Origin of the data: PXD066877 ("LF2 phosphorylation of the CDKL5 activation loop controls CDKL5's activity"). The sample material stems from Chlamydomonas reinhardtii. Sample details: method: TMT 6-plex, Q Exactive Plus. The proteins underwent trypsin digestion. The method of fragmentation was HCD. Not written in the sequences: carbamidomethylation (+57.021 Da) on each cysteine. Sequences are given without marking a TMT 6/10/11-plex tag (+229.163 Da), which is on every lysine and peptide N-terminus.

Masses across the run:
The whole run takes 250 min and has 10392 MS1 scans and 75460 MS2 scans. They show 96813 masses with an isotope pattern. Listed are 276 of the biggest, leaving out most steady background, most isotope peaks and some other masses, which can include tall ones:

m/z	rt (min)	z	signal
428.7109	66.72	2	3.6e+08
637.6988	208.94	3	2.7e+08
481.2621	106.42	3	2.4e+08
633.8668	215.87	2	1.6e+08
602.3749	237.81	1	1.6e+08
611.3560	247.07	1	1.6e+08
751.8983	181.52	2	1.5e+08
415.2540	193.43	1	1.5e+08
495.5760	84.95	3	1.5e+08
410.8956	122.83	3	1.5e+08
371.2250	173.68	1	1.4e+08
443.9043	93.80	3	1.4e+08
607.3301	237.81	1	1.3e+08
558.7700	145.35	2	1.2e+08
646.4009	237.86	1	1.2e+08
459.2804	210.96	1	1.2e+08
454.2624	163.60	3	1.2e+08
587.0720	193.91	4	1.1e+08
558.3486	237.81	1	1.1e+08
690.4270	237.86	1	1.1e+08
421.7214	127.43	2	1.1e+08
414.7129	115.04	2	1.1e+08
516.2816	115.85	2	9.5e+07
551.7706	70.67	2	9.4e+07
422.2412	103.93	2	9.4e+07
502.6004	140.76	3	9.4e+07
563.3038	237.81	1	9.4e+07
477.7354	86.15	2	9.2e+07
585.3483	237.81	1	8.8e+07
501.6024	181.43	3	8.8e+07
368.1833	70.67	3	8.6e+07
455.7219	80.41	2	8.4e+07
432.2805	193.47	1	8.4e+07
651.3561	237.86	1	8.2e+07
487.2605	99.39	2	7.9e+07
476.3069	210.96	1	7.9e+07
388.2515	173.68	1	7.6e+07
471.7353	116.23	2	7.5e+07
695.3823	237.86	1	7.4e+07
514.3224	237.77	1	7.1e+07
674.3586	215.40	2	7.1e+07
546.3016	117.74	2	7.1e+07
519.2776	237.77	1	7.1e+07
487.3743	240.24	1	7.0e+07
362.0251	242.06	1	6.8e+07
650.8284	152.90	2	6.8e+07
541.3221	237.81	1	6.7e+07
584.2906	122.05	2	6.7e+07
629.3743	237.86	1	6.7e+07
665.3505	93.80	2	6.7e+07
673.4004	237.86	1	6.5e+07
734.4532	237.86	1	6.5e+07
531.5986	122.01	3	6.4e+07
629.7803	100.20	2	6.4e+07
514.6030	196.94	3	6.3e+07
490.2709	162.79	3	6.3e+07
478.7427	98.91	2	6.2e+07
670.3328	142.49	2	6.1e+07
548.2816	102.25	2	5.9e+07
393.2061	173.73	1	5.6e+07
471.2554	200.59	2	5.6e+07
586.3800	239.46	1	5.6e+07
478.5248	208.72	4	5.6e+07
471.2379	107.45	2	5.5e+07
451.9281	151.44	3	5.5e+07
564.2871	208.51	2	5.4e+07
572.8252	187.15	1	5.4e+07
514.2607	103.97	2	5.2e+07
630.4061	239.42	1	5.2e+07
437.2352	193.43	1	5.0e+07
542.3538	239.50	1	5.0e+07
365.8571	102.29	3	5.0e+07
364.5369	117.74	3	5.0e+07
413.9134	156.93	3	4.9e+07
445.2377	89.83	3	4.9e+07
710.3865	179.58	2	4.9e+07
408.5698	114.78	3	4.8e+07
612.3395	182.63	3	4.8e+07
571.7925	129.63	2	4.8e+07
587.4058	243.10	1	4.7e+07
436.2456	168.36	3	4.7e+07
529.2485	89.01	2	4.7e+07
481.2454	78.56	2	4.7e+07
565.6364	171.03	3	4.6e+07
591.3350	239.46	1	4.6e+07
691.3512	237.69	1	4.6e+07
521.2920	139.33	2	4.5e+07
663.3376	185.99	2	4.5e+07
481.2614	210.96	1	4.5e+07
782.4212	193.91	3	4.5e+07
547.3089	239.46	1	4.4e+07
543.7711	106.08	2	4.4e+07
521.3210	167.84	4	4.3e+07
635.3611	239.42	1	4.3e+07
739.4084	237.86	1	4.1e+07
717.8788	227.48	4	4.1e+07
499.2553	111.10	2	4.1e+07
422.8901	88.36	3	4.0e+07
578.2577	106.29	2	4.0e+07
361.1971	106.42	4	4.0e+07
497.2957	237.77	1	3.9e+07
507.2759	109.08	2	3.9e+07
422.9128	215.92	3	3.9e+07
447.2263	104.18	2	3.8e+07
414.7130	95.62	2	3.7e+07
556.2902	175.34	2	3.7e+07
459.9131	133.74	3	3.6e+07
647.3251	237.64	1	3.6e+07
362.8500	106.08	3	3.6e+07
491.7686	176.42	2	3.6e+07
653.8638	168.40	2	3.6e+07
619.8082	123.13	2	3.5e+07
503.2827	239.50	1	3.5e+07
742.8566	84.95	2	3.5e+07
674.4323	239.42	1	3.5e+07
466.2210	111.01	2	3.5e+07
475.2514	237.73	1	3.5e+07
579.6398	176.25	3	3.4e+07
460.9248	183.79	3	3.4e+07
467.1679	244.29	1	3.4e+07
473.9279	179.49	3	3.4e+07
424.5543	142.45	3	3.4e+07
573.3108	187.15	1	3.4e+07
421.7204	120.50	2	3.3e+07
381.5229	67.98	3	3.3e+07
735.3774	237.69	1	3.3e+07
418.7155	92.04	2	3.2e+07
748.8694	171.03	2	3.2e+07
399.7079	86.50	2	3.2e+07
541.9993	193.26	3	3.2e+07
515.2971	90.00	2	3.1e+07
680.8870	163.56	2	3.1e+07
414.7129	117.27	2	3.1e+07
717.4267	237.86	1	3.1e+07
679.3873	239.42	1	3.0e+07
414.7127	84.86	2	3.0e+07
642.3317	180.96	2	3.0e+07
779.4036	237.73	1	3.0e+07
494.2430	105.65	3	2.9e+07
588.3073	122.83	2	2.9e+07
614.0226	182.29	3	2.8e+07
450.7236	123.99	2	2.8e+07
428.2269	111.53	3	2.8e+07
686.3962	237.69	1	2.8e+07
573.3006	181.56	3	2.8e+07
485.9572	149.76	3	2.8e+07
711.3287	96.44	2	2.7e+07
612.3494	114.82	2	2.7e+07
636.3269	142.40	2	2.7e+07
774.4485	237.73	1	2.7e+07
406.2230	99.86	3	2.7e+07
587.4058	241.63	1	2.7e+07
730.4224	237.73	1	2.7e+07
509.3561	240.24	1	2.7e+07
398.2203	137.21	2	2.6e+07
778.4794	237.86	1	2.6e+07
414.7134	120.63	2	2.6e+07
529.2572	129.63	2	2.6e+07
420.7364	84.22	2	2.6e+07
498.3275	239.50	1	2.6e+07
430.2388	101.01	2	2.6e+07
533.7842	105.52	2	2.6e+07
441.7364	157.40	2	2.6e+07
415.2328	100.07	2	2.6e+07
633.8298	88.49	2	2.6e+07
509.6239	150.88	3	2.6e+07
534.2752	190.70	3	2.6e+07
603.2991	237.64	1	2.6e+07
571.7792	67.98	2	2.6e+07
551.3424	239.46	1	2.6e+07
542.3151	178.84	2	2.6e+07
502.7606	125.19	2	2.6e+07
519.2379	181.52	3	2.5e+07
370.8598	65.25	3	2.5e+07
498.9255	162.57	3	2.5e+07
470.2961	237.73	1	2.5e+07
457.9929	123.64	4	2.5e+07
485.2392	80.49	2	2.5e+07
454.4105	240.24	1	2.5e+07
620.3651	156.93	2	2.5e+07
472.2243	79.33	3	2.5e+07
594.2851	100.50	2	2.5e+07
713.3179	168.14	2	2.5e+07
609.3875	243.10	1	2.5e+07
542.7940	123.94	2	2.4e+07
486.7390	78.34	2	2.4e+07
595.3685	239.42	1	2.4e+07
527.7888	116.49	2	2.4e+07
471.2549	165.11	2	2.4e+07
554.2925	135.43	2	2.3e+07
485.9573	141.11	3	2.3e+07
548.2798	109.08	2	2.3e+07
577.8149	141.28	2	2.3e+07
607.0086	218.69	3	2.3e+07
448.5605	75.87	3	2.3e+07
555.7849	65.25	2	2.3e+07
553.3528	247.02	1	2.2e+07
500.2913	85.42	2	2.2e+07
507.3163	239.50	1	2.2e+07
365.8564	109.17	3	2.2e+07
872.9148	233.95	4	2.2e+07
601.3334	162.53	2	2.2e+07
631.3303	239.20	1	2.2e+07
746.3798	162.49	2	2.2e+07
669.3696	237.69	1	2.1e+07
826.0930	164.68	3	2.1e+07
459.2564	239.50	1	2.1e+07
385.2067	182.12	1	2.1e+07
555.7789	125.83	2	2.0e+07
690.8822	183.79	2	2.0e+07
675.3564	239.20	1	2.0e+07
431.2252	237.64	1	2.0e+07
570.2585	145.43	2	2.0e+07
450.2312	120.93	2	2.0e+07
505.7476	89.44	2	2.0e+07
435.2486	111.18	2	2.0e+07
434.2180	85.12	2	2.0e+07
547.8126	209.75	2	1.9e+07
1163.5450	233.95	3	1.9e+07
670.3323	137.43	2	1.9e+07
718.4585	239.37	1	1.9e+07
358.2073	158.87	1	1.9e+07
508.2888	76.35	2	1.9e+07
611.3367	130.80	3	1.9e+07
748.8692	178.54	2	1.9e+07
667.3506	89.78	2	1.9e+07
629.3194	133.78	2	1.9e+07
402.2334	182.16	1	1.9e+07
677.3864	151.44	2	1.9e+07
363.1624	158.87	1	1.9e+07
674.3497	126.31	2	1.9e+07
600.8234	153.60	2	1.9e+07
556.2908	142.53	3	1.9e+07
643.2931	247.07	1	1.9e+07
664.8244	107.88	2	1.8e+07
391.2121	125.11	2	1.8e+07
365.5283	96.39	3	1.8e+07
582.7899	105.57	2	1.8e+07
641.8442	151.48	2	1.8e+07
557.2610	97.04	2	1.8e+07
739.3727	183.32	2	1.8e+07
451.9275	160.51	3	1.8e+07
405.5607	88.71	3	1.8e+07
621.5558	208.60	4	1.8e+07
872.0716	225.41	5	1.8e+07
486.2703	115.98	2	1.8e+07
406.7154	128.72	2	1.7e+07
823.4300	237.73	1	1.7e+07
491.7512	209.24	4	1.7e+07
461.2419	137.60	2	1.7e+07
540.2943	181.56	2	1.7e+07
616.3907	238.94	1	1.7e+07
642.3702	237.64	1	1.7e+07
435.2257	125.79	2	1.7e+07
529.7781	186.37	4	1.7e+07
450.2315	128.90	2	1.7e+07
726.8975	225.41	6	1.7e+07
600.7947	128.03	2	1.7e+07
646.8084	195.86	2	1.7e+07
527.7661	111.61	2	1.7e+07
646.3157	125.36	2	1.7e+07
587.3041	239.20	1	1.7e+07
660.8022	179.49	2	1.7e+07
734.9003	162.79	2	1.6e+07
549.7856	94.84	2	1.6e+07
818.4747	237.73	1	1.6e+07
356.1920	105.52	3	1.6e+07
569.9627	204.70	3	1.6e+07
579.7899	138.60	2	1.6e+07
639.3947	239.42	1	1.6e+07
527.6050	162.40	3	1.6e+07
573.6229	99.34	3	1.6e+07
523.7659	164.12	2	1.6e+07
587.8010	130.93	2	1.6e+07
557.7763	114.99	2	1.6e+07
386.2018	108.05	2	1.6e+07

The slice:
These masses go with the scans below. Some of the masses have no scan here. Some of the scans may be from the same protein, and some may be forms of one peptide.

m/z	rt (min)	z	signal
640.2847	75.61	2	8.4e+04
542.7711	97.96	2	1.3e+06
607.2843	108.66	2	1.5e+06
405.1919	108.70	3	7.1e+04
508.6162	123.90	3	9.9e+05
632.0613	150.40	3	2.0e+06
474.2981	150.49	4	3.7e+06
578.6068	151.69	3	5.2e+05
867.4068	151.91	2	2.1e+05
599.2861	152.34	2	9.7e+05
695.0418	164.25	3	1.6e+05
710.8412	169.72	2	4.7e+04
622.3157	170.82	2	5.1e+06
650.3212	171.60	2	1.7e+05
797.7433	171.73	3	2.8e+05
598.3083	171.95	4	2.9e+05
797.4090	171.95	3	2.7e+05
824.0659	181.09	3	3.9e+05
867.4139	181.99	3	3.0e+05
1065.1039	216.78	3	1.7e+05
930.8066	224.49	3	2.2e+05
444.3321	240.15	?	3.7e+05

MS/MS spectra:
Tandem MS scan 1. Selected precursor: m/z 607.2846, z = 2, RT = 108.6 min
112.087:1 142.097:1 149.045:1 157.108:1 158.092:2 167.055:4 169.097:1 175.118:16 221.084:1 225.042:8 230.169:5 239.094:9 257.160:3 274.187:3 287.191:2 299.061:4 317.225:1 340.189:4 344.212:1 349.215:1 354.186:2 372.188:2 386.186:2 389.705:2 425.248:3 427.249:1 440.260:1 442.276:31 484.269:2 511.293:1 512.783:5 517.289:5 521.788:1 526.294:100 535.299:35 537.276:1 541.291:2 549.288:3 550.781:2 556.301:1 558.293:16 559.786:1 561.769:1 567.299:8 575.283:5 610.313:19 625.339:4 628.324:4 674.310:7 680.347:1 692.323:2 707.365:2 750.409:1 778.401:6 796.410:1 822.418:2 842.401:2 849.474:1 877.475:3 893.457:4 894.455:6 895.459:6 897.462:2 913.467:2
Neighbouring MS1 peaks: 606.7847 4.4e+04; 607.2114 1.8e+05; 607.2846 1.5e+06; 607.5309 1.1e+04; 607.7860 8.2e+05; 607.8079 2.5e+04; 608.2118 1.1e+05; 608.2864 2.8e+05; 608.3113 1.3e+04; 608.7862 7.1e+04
Potential peptides:
- GGM[Oxidation]GGS[Phospho]PAVR | 99%
From: Coiled-coil domain-containing protein 39 (CCDC39, A8IQE0)
Marked peaks:
  442.276 y4
  558.293 prec-98(2+)
  175.118 y1
  674.310 b6-98
  575.283 prec-64(2+)
  230.169 cleaved tag
  625.339 y7-98
  274.187 y2
  257.160 y2-17
  425.248 y4-17
  541.291 b5-64
  158.092 y1-17
  842.401 b8-98
  484.269 b4-64
  287.191 b1
  344.212 b2
  112.087 imm R-17
  511.293 y5-98
  427.249 b3-64
  157.108 y1-18

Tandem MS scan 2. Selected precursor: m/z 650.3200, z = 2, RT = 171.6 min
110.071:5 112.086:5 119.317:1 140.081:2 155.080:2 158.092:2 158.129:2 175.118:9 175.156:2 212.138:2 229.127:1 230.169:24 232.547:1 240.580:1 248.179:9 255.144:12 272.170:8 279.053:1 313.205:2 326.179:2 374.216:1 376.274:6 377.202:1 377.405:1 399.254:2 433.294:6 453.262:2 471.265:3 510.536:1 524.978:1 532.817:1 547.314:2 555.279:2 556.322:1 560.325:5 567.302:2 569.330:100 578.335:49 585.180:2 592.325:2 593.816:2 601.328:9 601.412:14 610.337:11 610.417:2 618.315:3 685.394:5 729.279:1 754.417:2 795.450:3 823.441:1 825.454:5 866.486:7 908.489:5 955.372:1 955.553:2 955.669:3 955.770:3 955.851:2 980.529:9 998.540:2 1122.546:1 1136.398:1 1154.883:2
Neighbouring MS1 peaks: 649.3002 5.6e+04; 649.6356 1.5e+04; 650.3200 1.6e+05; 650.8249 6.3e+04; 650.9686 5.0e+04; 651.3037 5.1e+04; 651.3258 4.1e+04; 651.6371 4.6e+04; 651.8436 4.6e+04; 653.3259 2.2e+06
Potential peptides:
- M[Oxidation]AS[Phospho]ITGAAPR | 98%
From: Guanylate cyclase domain-containing protein (CHLRE_01g030500v5, A0A2K3E6N8)
Marked peaks:
  230.169 cleaved tag
  255.144 y2-17
  601.328 prec-98(2+)
  175.118 y1
  272.170 y2
  825.454 y9-98
  685.394 y7
  112.086 imm R-17
  471.265 y5
  618.315 prec-64(2+)
  754.417 y8-98
  158.092 y1-17
  326.179 y3-17
  555.279 y6-17
  377.202 b1

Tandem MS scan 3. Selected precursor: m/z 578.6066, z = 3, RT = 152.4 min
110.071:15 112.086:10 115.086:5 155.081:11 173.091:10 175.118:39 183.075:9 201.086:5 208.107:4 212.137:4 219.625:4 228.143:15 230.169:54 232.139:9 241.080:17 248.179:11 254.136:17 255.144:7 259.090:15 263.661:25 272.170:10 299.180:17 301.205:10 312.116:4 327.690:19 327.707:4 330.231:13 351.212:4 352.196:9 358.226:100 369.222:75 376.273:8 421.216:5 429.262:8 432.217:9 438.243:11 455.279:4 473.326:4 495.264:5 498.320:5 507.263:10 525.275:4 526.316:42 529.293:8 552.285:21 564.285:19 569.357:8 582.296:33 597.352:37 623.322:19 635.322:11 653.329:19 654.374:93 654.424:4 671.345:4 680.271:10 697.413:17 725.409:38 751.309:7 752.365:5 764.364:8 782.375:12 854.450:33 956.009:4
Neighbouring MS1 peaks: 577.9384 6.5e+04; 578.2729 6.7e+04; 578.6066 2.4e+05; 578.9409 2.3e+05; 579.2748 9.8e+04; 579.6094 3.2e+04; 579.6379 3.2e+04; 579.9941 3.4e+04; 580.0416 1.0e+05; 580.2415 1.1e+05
Potential peptides:
- QPAAGAEEAGSS[Phospho]PPR | 98%
From: Flagellar associated protein (CHLRE_12g497450v5, A0A2K3D3H6)
Marked peaks:
  358.226 b1
  654.374 b5
  369.222 y3
  230.169 cleaved tag
  526.316 b3
  175.118 y1
  725.409 b6
  597.352 b4
  582.296 y6-98
  854.450 b7
  653.329 y7-98
  241.080 int(EE-18)
  697.413 a6
  259.090 int(EE)
  330.231 a1
  782.375 y8-98
  438.243 y4-98
  112.086 imm R-17
  680.271 y6
  272.170 y2
  173.091 int(AE-28)
  352.196 y3-17
  183.075 int(AE-18)
  569.357 a4
  751.309 y7
  255.144 y2-17
  498.320 a3
  201.086 int(AE)
  351.212 y3-18
  455.279 b2
  525.275 y5-98
  219.625 y4-98(2+)

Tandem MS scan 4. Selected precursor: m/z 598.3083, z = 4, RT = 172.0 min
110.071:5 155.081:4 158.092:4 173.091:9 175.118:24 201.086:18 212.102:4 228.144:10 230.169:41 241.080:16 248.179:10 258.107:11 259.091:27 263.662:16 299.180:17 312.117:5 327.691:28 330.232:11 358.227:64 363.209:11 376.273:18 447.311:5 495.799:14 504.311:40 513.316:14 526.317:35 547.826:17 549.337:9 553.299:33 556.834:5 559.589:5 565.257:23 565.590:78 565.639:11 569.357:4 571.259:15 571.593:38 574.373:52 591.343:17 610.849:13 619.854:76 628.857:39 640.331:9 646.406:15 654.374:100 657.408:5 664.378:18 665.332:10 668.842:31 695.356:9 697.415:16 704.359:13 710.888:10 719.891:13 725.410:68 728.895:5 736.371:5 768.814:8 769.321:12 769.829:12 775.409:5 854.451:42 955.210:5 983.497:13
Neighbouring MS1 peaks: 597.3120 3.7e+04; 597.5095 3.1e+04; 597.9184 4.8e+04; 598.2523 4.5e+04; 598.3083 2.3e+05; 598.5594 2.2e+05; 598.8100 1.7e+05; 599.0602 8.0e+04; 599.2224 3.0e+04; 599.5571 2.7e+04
Relative to scan 3, this peptide measures about 656.41 Da heavier. Recurring here: that scan's b1, b3, b5, b6 and b7.
Potential peptides:
- QPAAGAEEAGSSPPRT[Phospho]PTK | 95%
From: Flagellar associated protein (CHLRE_12g497450v5, A0A2K3D3H6)
Marked peaks:
  654.374 b5
  619.854 y10-98(2+)
  725.410 b6
  358.227 b1
  574.373 y3
  854.451 b7
  230.169 cleaved tag
  504.311 y7-98(2+)
  526.317 b3
  553.299 y7(2+)
  668.842 y10(2+)
  259.091 int(EE)
  376.273 y1
  201.086 int(AE)
  547.826 y8-98(2+)
  591.343 y9-98(2+)
  697.415 a6
  241.080 int(EE-18)
  983.497 b8
  704.359 y11(2+)
  719.891 y12-98(2+)
  330.232 a1
  258.107 int(GAE)
  173.091 int(AE-28)
  695.356 y11-18(2+)
  640.331 y9(2+)
  657.408 y4-98

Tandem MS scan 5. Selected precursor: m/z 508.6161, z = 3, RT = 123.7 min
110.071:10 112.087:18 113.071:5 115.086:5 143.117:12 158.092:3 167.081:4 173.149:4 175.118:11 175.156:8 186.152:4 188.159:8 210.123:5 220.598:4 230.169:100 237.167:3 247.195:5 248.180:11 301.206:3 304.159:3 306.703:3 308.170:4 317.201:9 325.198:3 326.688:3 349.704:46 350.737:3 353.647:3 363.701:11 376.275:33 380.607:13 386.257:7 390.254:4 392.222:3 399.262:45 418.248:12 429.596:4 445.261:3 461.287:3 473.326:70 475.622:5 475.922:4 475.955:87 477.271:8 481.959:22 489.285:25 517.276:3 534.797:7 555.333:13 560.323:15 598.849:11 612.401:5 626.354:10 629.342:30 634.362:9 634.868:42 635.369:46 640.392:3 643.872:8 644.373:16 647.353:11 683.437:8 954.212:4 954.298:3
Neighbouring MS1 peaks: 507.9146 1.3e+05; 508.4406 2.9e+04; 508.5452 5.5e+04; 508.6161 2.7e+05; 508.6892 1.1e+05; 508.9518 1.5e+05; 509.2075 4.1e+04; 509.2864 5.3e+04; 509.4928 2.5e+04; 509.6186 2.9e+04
Potential peptides:
- STAAS[Phospho]PARPK | 99%
From: Guanylate cyclase domain-containing protein (CHLRE_01g030500v5, A0A2K3E6N8)
Marked peaks:
  230.169 cleaved tag
  475.955 prec-98(3+)
  473.326 y2
  399.262 y5(2+)
  376.275 y1
  629.342 b5-98
  489.285 b3
  112.087 imm R-17
  560.323 b4
  555.333 y9-98(2+)
  418.248 b2
  317.201 b1
  477.271 b8-98(2+)
  683.437 y4-17
  612.401 y3-17
  390.254 a2
  350.737 y4(2+)
  325.198 int(PAR)
  461.287 a3
  306.703 y3-17(2+)
  237.167 y2(2+)

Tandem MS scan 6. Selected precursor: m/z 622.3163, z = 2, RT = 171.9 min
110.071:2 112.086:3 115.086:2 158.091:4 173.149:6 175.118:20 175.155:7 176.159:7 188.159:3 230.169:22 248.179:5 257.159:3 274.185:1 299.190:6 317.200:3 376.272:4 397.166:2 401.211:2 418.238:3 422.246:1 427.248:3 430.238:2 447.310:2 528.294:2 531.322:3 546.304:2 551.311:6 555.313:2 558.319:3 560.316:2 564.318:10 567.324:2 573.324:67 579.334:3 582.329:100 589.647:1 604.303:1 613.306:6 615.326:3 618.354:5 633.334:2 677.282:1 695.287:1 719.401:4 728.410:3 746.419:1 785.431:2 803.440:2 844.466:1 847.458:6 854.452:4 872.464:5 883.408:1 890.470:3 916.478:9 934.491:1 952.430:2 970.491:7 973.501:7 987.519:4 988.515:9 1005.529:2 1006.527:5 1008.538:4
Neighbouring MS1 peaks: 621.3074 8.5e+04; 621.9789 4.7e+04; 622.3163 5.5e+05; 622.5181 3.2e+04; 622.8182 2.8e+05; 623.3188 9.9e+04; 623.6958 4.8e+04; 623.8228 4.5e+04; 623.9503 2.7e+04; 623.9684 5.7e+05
Potential peptides:
- S[Phospho]QTSLGSVR | 99%
From: Coiled-coil domain-containing protein 39 (CCDC39, A8IQE0)
Marked peaks:
  573.324 prec-98(2+)
  230.169 cleaved tag
  175.118 y1
  847.458 y8
  613.306 prec-18(2+)
  872.464 b7-98
  618.354 y6
  158.091 y1-17
  719.401 y7
  257.159 y2-17
  427.248 b2-98
  615.326 b4-98
  418.238 y4
  728.410 b5-98
  531.322 y5
  112.086 imm R-17
  785.431 b6-98
  952.430 b7-18
  397.166 b1
  528.294 b3-98
  401.211 y4-17
  695.287 b4-18
  274.185 y2
  883.408 b6

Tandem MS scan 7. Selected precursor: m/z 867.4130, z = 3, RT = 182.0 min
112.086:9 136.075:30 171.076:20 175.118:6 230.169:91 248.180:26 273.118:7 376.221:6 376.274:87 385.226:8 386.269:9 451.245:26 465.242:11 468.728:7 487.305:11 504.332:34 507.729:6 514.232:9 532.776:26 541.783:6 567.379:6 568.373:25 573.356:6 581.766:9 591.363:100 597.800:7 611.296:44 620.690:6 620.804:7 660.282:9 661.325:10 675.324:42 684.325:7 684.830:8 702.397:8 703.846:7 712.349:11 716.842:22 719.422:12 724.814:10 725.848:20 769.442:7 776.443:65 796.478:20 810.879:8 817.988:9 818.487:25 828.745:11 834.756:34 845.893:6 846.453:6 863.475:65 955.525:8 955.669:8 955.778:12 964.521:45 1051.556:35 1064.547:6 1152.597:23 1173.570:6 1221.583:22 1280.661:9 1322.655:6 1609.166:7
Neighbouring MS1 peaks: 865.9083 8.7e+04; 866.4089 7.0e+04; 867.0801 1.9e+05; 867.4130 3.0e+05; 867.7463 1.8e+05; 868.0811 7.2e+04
Potential peptides:
- RLS[Phospho]SNCYEQTSTSGQSQK isolated at M+1 | 65%
- RLSS[Phospho]NCYEQTSTSGQSQK isolated at M+1 | 35%
Same sequence; the site is what is uncertain.
From: Guanylate cyclase domain-containing protein (CHLRE_01g030500v5, A0A2K3E6N8)
Marked peaks, assuming the first:
  591.363 y3
  230.169 cleaved tag
  376.274 y1
  776.443 y5
  863.475 y6
  964.521 y7
  611.296 b8-98(2+)
  675.324 b9-98(2+)
  1051.556 y8
  504.332 y2
  136.075 imm Y
  568.373 b3-98
  1152.597 y9
  1221.583 b8-98
  725.848 b10-98(2+)
  719.422 y4
  465.242 b6-98(2+)
  487.305 y2-17
  1280.661 y10
  386.269 b1
  112.086 imm R-17
  514.232 b6(2+)
  660.282 b8(2+)
  385.226 b5-98(2+)
  702.397 y4-17
  273.118 int(SGQ)
  769.442 b5-98
  573.356 y3-18
  846.453 y6-17

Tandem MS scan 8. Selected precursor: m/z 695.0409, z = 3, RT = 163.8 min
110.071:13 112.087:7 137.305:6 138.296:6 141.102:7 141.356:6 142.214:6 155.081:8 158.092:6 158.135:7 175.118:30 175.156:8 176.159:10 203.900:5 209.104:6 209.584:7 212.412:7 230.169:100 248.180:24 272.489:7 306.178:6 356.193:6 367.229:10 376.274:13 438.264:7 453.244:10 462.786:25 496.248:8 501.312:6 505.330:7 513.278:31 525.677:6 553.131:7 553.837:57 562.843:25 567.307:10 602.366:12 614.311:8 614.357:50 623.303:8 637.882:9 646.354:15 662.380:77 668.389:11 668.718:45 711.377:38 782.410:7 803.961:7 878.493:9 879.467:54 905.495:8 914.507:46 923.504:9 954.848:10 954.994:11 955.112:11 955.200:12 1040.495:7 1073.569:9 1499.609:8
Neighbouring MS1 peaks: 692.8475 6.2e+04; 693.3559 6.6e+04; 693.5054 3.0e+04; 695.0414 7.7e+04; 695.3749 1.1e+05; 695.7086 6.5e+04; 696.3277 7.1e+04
Potential peptides: unassigned

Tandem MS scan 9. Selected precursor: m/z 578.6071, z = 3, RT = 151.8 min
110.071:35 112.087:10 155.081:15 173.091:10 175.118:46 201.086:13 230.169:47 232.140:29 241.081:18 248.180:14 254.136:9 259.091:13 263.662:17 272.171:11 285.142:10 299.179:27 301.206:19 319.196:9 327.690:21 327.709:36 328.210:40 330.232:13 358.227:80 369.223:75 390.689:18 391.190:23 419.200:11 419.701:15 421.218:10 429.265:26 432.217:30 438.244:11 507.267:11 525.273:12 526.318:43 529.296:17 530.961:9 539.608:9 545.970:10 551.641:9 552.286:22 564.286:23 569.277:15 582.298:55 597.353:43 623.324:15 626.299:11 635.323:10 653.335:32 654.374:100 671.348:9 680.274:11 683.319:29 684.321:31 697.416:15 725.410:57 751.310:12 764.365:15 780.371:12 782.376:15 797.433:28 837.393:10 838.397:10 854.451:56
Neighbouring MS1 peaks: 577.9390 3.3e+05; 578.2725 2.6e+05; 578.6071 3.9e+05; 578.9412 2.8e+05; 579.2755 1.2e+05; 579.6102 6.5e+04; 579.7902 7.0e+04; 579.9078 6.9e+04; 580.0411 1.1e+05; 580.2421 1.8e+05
The same precursor as scan 3. Recurring here: scan 3's b5, b6, b7, y1, y2, y3, y6 and y7.
Potential peptides:
- QPAAGAEEAGSS[Phospho]PPR | 95%
From: Flagellar associated protein (CHLRE_12g497450v5, A0A2K3D3H6)
Marked peaks:
  654.374 b5
  358.227 b1
  369.223 y3
  725.410 b6
  854.451 b7
  582.298 y6-98
  230.169 cleaved tag
  175.118 y1
  526.318 b3
  597.353 b4
  653.335 y7-98
  241.081 int(EE-18)
  782.376 y8-98
  697.416 a6
  259.091 int(EE)
  330.232 a1
  201.086 int(AE)
  525.273 y5-98
  751.310 y7
  680.274 y6
  272.171 y2
  438.244 y4-98
  112.087 imm R-17
  173.091 int(AE-28)

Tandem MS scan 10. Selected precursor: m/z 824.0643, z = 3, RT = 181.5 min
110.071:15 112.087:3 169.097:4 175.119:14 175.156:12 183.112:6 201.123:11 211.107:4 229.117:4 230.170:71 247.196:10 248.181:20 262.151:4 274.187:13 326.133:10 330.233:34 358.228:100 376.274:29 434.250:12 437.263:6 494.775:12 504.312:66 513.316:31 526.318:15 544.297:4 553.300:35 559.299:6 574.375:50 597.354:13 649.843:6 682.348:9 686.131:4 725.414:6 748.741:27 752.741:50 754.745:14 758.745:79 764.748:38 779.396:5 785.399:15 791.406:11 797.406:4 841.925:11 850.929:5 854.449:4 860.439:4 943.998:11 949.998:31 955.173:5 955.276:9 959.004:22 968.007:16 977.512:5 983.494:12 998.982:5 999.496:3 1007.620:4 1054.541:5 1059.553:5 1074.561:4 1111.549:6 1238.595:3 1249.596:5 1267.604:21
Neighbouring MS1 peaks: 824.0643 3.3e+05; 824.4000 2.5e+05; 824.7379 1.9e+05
Compared with scan 4, the neutral mass is about 79.97 Da heavier. Shared peaks include scan 4's b1, b3, b6, b7, b8, y1, y3 and y7(2+).
Potential peptides:
- QPAAGAEEAGSS[Phospho]PPRT[Phospho]PTK | 90%
- QPAAGAEEAGS[Phospho]SPPRT[Phospho]PTK | 5%
Same sequence; the site is what is uncertain.
From: Flagellar associated protein (CHLRE_12g497450v5, A0A2K3D3H6)
Marked peaks, assuming the first:
  358.228 b1
  230.170 cleaved tag
  504.312 y7-98(2+)
  574.375 y3
  553.300 y7(2+)
  330.233 a1
  376.274 y1
  1267.604 b12-98
  526.318 b3
  597.354 b4
  983.494 b8
  791.406 prec-98(3+)
  725.414 b6
  1111.549 b10
  1054.541 b9
  854.449 b7
  1007.620 y7-98
  544.297 y7-18(2+)
  112.087 imm R-17

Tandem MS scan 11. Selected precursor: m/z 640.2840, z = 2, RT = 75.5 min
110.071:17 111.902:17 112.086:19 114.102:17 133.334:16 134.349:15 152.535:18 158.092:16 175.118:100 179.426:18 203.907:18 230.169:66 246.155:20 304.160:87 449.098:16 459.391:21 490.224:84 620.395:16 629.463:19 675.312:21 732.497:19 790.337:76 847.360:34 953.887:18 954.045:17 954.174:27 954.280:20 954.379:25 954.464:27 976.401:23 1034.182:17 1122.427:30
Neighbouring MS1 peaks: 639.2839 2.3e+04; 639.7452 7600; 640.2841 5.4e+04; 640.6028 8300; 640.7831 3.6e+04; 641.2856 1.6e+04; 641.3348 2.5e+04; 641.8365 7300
Potential peptides:
- GSGEDDGEER | 80%
From: Coiled-coil domain-containing protein 39 (CCDC39, A8IQE0), if the peptide is right
Marked peaks:
  175.118 y1
  304.160 y2
  490.224 y4
  790.337 b6
  230.169 cleaved tag
  847.360 b7
  976.401 b8
  675.312 b5
  112.086 imm R-17
  158.092 y1-17

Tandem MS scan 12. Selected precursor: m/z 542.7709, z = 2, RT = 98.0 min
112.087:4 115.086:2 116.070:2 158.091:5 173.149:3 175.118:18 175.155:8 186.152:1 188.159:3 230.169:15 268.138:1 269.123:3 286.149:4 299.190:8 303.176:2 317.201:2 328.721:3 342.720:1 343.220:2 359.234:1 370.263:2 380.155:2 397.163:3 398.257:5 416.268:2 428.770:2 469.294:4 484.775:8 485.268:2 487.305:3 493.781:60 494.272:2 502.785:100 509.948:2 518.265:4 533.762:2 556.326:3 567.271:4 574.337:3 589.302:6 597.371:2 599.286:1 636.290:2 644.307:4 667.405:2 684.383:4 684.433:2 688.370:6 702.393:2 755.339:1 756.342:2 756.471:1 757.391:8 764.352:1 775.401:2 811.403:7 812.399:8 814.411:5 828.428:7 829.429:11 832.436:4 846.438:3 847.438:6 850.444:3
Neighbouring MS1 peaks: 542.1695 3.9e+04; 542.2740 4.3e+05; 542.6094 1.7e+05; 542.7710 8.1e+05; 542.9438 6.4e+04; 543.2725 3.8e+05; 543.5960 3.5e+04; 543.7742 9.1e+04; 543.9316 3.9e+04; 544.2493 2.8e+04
Potential peptides:
- S[Phospho]VASQQR | 95%
From: Coiled-coil domain-containing protein 39 (CCDC39, A8IQE0)
Marked peaks:
  493.781 prec-98(2+)
  175.118 y1
  230.169 cleaved tag
  688.370 y6
  589.302 y5
  158.091 y1-17
  398.257 b2-98
  567.271 b3
  286.149 y2-17
  112.087 imm R-17
  469.294 b3-98
  518.265 y4
  684.383 b5-98
  556.326 b4-98
  397.163 b1
  636.290 b4-18
  533.762 prec-18(2+)
  303.176 y2
  764.352 b5-18

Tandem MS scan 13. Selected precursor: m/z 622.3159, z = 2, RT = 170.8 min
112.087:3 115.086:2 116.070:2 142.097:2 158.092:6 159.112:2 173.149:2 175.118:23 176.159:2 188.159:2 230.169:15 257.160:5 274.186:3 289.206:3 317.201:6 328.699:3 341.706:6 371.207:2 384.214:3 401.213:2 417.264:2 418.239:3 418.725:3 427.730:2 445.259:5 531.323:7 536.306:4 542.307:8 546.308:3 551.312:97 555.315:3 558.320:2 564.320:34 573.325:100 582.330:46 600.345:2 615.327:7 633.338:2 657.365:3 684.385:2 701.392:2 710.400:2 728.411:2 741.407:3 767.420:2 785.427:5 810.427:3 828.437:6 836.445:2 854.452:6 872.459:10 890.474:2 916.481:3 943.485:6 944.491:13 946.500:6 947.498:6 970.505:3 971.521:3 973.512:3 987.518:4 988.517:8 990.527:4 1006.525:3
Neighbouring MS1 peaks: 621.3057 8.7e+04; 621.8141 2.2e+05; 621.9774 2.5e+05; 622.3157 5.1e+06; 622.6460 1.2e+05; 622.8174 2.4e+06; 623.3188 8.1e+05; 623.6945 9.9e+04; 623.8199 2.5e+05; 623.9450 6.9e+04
Same precursor as scan 6. A modification may sit on another residue here, which would move the fragments between the two sites. The peaks in common include scan 6's y1, y2, y4 and y5.
Potential peptides:
- SQTS[Phospho]LGSVR | 98%
From: Coiled-coil domain-containing protein 39 (CCDC39, A8IQE0)
Marked peaks:
  573.325 prec-98(2+)
  175.118 y1
  230.169 cleaved tag
  872.459 b7-98
  615.327 b4-98
  531.323 y5
  317.201 b1
  158.092 y1-17
  445.259 b2
  785.427 b6-98
  257.160 y2-17
  418.239 y4
  274.186 y2
  546.308 b3
  112.087 imm R-17
  289.206 a1
  728.411 b5-98
  600.345 y6-98
  401.213 y4-17
  417.264 a2
  701.392 y7-98

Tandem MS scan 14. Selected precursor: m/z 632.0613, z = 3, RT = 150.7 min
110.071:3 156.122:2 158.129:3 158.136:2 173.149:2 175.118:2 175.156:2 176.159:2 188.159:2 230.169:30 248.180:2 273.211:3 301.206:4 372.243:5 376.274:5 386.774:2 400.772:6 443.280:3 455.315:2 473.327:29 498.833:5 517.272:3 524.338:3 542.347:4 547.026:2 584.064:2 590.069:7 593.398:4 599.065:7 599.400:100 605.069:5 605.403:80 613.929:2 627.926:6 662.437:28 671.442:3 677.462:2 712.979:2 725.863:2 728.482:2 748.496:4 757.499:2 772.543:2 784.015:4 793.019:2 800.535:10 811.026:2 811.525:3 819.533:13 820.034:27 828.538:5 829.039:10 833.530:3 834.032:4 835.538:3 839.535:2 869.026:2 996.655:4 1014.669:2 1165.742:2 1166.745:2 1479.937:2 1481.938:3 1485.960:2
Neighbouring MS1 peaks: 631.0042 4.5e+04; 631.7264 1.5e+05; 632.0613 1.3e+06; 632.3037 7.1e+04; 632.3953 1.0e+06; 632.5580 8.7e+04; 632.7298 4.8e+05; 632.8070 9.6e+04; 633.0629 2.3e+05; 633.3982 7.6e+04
Potential peptides:
- AAAKPKS[Phospho]PK | 99%
From: Flagellar associated protein (CHLRE_12g497450v5, A0A2K3D3H6)
Marked peaks:
  599.400 prec-98(3+)
  230.169 cleaved tag
  473.327 y2
  662.437 b7-98(2+)
  800.535 b4
  627.926 b6(2+)
  400.772 b4(2+)
  372.243 b2
  376.274 y1
  498.833 y5-98(2+)
  301.206 b1
  748.496 y8-98(2+)
  996.655 y5-98
  542.347 y3-98
  273.211 a1
  443.280 b3
  712.979 y7-98(2+)
  677.462 y6-98(2+)
  455.315 y2-18
  772.543 a4

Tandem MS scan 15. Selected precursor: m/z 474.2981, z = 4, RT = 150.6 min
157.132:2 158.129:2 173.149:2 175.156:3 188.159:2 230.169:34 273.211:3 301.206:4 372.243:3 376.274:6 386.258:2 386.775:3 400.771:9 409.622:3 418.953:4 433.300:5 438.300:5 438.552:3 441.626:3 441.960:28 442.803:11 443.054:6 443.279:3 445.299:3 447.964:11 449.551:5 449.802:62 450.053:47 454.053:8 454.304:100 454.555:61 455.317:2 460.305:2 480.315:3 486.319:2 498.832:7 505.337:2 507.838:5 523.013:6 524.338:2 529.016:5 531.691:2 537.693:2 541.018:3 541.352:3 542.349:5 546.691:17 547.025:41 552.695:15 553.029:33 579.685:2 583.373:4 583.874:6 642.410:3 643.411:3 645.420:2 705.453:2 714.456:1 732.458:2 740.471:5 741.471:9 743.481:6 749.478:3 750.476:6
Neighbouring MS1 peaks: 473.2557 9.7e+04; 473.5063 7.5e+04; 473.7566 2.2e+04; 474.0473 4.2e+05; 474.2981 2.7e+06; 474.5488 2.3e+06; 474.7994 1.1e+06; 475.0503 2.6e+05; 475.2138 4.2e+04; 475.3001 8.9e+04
Same neutral mass as scan 14, in a different charge state and at about the same time. The peaks in common include scan 14's b1, b2, b3, b4(2+) and y1.
Potential peptides:
- AAAKPKS[Phospho]PK | 99%
From: Flagellar associated protein (CHLRE_12g497450v5, A0A2K3D3H6)
Marked peaks:
  449.802 prec-98(4+)
  450.053 prec-98(4+) 13C
  230.169 cleaved tag
  400.771 b4(2+)
  498.832 y5-98(2+)
  376.274 y1
  542.349 y3-98
  418.953 b6(3+)
  301.206 b1
  372.243 b2
  443.279 b3
  273.211 a1
  455.317 y2-18

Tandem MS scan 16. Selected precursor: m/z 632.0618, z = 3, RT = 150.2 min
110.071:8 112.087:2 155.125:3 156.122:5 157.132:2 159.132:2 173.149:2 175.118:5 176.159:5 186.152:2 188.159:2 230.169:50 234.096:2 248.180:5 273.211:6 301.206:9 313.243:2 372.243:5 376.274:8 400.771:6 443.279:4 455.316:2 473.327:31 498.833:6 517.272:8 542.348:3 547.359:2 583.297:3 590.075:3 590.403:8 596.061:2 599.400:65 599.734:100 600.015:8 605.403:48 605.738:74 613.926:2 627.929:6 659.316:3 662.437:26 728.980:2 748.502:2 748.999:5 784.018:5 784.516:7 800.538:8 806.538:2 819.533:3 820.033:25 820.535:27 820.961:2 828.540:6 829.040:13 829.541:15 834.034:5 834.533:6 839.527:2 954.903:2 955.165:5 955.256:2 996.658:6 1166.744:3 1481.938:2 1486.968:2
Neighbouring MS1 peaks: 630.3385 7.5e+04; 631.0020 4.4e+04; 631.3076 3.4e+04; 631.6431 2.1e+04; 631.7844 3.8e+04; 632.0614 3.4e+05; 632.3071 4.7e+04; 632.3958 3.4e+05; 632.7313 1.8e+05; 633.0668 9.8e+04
The same neutral mass as scan 15, at another charge and at about the same time. The peaks in common include scan 15's b1, b2, b3, b4(2+) and y1.
Potential peptides:
- AAAKPKS[Phospho]PK | 99%
From: Flagellar associated protein (CHLRE_12g497450v5, A0A2K3D3H6)
Marked peaks:
  599.734 prec-98(3+) 13C
  599.400 prec-98(3+)
  230.169 cleaved tag
  473.327 y2
  662.437 b7-98(2+)
  301.206 b1
  800.538 b4
  376.274 y1
  498.833 y5-98(2+)
  627.929 b6(2+)
  273.211 a1
  996.658 y5-98
  400.771 b4(2+)
  372.243 b2
  443.279 b3
  542.348 y3-98
  748.502 y8-98(2+)
  455.316 y2-18

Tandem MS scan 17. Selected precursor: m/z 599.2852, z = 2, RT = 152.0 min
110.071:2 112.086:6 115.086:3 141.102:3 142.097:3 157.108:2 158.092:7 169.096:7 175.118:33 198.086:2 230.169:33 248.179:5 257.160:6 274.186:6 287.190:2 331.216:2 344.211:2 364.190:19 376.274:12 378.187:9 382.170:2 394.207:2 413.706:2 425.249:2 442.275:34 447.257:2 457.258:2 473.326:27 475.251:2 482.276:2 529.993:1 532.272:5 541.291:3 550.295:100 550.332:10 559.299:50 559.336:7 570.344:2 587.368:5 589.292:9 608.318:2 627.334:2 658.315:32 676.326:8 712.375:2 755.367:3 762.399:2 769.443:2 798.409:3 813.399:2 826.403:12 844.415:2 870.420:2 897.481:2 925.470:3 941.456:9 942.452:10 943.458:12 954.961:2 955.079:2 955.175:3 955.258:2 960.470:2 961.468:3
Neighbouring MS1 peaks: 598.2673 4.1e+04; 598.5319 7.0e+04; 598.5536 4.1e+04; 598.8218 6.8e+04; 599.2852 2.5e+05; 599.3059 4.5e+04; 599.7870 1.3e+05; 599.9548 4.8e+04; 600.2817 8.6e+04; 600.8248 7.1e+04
Against scan 1, the neutral mass is about 16.00 Da lighter. Shared peaks include that scan's b1, b2, y1, y2 and y4.
Potential peptides:
- GGMGGS[Phospho]PAVR | 99%
From: Coiled-coil domain-containing protein 39 (CCDC39, A8IQE0)
Marked peaks:
  550.295 prec-98(2+)
  442.275 y4
  175.118 y1
  230.169 cleaved tag
  658.315 b6-98
  826.403 b8-98
  589.292 b5
  158.092 y1-17
  169.096 int(PA)
  112.086 imm R-17
  257.160 y2-17
  274.186 y2
  532.272 b4
  755.367 b7-98
  141.102 int(PA-28)
  925.470 b9-98
  287.190 b1
  475.251 b3
  157.108 y1-18
  447.257 a3
  344.211 b2
  425.249 y4-17
  813.399 y9-98

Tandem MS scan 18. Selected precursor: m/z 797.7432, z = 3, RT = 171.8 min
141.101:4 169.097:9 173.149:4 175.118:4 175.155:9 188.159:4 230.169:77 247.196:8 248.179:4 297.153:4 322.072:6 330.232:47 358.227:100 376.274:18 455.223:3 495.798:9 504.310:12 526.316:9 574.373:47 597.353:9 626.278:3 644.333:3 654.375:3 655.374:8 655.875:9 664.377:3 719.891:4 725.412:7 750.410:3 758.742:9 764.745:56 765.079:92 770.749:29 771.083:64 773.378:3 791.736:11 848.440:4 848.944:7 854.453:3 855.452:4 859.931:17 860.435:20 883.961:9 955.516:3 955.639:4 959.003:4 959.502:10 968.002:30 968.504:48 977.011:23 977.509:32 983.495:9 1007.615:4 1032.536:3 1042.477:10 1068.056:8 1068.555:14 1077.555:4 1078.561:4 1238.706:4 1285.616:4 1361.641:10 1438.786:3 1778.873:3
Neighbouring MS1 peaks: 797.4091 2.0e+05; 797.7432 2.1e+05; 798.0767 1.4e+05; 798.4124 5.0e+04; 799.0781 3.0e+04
Potential peptides:
- QPAAGAEEAGSSPPRT[Phospho]PTK isolated at M+1 | 99%
From: Flagellar associated protein (CHLRE_12g497450v5, A0A2K3D3H6)
Marked peaks:
  358.227 b1
  765.079 prec-98(3+) 13C
  230.169 cleaved tag
  764.745 prec-98(3+)
  968.504 y18-98(2+) 13C
  330.232 a1
  574.373 y3
  968.002 y18-98(2+)
  860.435 b16-98(2+) 13C
  376.274 y1
  859.931 b16-98(2+)
  504.310 y7-98(2+)
  791.736 prec-17(3+)
  169.097 int(PA)
  526.316 b3
  983.495 b8
  597.353 b4
  883.961 y16-98(2+)
  655.875 y11-98(2+) 13C
  655.374 y11-98(2+)
  725.412 b6
  848.944 y15-98(2+) 13C
  141.101 int(PA-28)
  1285.616 b12
  719.891 y12-98(2+)
  1238.706 y10-98
  297.153 int(PAAG)
  855.452 b7 13C
  1007.615 y7-98
  848.440 y15-98(2+)
  854.453 b7
  654.375 b5
  1438.786 y12-98

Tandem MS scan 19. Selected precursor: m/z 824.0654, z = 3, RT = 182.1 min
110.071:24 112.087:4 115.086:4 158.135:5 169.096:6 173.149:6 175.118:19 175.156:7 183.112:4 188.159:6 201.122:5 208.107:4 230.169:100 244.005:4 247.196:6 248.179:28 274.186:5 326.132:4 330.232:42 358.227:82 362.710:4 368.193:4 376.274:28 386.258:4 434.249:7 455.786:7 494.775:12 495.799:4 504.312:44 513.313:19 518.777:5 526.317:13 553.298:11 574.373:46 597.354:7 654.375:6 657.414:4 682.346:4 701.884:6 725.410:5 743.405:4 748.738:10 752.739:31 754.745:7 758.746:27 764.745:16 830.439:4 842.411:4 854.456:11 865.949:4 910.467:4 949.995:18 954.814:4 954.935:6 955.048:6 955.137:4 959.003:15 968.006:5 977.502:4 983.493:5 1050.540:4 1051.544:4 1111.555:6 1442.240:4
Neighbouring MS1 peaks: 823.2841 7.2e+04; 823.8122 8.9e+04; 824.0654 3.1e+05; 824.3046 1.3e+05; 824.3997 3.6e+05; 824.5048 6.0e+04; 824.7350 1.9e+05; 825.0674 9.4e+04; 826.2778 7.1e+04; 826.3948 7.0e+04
Same precursor as scan 10. Recurring here: that scan's b4, b6, b7, b8, b10, y1, y3 and y7(2+).
Potential peptides:
- QPAAGAEEAGSS[Phospho]PPRT[Phospho]PTK | 90%
- QPAAGAEEAGS[Phospho]SPPRT[Phospho]PTK | 10%
Same sequence; the site is what is uncertain.
From: Flagellar associated protein (CHLRE_12g497450v5, A0A2K3D3H6)
Marked peaks, assuming the first:
  230.169 cleaved tag
  358.227 b1
  574.373 y3
  504.312 y7-98(2+)
  330.232 a1
  376.274 y1
  526.317 b3
  553.298 y7(2+)
  854.456 b7
  597.354 b4
  455.786 y6-98(2+)
  1111.555 b10
  654.375 b5
  983.493 b8
  725.410 b6
  112.087 imm R-17
  657.414 y4-98
  368.193 int(PAAGA)

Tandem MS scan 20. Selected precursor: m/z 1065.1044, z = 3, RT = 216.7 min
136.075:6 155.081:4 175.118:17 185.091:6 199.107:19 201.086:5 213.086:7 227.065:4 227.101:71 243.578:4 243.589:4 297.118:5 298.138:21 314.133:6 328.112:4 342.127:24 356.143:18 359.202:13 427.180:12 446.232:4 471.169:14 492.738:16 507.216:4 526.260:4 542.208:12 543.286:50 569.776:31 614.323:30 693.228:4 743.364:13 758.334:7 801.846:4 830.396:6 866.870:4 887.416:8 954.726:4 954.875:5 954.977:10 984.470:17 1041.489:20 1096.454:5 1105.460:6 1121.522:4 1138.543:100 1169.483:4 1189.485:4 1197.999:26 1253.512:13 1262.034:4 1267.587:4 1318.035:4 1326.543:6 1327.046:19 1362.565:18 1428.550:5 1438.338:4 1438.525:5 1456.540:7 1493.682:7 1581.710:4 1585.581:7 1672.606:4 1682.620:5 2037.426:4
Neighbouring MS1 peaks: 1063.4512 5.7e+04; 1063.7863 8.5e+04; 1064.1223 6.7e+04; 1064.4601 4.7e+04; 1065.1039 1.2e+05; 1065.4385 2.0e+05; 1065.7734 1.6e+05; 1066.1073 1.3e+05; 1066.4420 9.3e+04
Potential peptides: unidentified

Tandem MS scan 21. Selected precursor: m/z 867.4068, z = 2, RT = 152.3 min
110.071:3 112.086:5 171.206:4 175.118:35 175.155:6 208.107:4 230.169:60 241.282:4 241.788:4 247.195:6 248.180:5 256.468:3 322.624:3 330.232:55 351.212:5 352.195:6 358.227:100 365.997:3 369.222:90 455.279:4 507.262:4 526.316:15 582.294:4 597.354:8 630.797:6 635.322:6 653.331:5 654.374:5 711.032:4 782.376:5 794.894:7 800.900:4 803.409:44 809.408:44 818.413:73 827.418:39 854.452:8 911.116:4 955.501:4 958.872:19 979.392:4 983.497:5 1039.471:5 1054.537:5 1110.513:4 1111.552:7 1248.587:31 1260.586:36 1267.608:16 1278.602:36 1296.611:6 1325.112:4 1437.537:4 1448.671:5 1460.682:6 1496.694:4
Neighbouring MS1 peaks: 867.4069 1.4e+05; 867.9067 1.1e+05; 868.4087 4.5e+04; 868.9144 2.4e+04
Same neutral mass as scan 9, at another charge and at about the same time. Recurring here: that scan's b1, b3, b4, b5, b7, y1 and y3.
Potential peptides:
- QPAAGAEEAGSS[Phospho]PPR | 95%
From: Flagellar associated protein (CHLRE_12g497450v5, A0A2K3D3H6)
Marked peaks:
  358.227 b1
  369.222 y3
  818.413 prec-98(2+)
  230.169 cleaved tag
  330.232 a1
  1278.602 y14-98
  175.118 y1
  1267.608 b12-98
  526.316 b3
  597.354 b4
  854.452 b7
  1111.552 b10
  352.195 y3-17
  1054.537 b9
  983.497 b8
  654.374 b5
  351.212 y3-18
  653.331 y7-98
  112.086 imm R-17
  782.376 y8-98
  1039.471 y11-98
  455.279 b2
  582.294 y6-98
  955.501 a8
  1110.513 y12-98

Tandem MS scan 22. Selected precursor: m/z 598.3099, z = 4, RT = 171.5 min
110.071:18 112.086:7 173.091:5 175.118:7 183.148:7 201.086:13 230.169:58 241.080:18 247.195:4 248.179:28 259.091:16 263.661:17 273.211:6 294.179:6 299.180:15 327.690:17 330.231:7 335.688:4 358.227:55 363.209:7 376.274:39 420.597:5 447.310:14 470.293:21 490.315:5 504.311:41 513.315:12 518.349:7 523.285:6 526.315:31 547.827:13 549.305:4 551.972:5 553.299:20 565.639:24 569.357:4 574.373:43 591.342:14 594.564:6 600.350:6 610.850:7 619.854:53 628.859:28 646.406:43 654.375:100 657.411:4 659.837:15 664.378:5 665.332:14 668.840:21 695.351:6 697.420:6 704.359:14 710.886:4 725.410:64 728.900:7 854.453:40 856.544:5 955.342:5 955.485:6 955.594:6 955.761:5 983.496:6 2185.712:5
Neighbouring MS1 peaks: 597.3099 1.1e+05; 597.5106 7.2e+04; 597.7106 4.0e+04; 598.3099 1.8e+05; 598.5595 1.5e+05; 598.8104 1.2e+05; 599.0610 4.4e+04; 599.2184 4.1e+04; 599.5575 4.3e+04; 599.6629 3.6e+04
The same precursor as scan 4. Recurring here: scan 4's b6, b7, b8, y1, y3, y7(2+), y10(2+) and y11(2+).
Potential peptides:
- QPAAGAEEAGSSPPRT[Phospho]PTK | 95%
From: Flagellar associated protein (CHLRE_12g497450v5, A0A2K3D3H6)
Marked peaks:
  654.375 b5
  725.410 b6
  230.169 cleaved tag
  358.227 b1
  619.854 y10-98(2+)
  574.373 y3
  504.311 y7-98(2+)
  854.453 b7
  376.274 y1
  526.315 b3
  668.840 y10(2+)
  553.299 y7(2+)
  241.080 int(EE-18)
  259.091 int(EE)
  659.837 y10-18(2+)
  591.342 y9-98(2+)
  704.359 y11(2+)
  201.086 int(AE)
  547.827 y8-98(2+)
  112.086 imm R-17
  330.231 a1
  983.496 b8
  695.351 y11-18(2+)
  697.420 a6
  173.091 int(AE-28)
  657.411 y4-98

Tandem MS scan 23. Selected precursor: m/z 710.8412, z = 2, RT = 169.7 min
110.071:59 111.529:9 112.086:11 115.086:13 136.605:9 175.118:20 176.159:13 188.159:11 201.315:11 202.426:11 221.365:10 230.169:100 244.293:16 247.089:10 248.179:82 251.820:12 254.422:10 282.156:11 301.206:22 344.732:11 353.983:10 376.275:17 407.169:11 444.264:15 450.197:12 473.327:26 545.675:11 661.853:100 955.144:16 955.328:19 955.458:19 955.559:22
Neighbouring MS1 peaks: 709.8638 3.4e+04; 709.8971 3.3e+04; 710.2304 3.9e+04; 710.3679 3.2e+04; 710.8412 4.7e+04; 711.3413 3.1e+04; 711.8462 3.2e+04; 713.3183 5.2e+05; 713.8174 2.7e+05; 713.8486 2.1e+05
Potential peptides: no confident match

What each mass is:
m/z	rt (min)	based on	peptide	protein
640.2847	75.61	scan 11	GSGEDDGEER (uncertain)	CCDC39, if the peptide is right
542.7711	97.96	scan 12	S[Phospho]VASQQR	CCDC39
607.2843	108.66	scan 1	GGM[Oxidation]GGS[Phospho]PAVR	CCDC39
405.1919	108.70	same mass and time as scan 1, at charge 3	GGM[Oxidation]GGS[Phospho]PAVR	CCDC39
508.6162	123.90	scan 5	STAAS[Phospho]PARPK	Guanylate cyclase domain-containing protein (A0A2K3E6N8)
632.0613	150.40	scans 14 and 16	AAAKPKS[Phospho]PK	Flagellar associated protein (A0A2K3D3H6)
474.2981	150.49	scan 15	AAAKPKS[Phospho]PK	Flagellar associated protein (A0A2K3D3H6)
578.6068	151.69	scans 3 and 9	QPAAGAEEAGSS[Phospho]PPR	Flagellar associated protein (A0A2K3D3H6)
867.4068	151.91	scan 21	QPAAGAEEAGSS[Phospho]PPR	Flagellar associated protein (A0A2K3D3H6)
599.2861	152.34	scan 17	GGMGGS[Phospho]PAVR	CCDC39
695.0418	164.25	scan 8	unknown	-
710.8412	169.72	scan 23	unknown	-
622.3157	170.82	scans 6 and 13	S[Phospho]QTSLGSVR	CCDC39
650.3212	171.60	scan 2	M[Oxidation]AS[Phospho]ITGAAPR	Guanylate cyclase domain-containing protein (A0A2K3E6N8)
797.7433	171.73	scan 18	QPAAGAEEAGSSPPRT[Phospho]PTK isolated at M+1	Flagellar associated protein (A0A2K3D3H6)
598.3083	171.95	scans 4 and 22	QPAAGAEEAGSSPPRT[Phospho]PTK	Flagellar associated protein (A0A2K3D3H6)
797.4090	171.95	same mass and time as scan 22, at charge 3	QPAAGAEEAGSSPPRT[Phospho]PTK	Flagellar associated protein (A0A2K3D3H6)
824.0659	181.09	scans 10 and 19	QPAAGAEEAGSS[Phospho]PPRT[Phospho]PTK (site uncertain)	Flagellar associated protein (A0A2K3D3H6)
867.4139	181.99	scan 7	RLS[Phospho]SNCYEQTSTSGQSQK isolated at M+1 (site uncertain)	Guanylate cyclase domain-containing protein (A0A2K3E6N8)
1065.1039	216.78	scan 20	unknown	-
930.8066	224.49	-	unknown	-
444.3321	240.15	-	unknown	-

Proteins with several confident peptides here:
- Scans 1, 6, 12, 13 and 17: 3 peptides of Coiled-coil domain-containing protein 39 (CCDC39, A8IQE0). These scans cover residues 860-868 and 872-888 of its 894 residues. Scan 11 may belong here too.
- Scans 2, 5 and 7: 3 peptides of Guanylate cyclase domain-containing protein (CHLRE_01g030500v5, A0A2K3E6N8). These scans cover residues 113-130, 537-546 and 978-987 of its 1265 residues.
- Scans 3, 4, 9, 10, 14, 15, 16, 18, 19, 21 and 22: 3 peptides of Flagellar associated protein (CHLRE_12g497450v5, A0A2K3D3H6). These scans cover residues 413-421 and 485-503 of its 601 residues.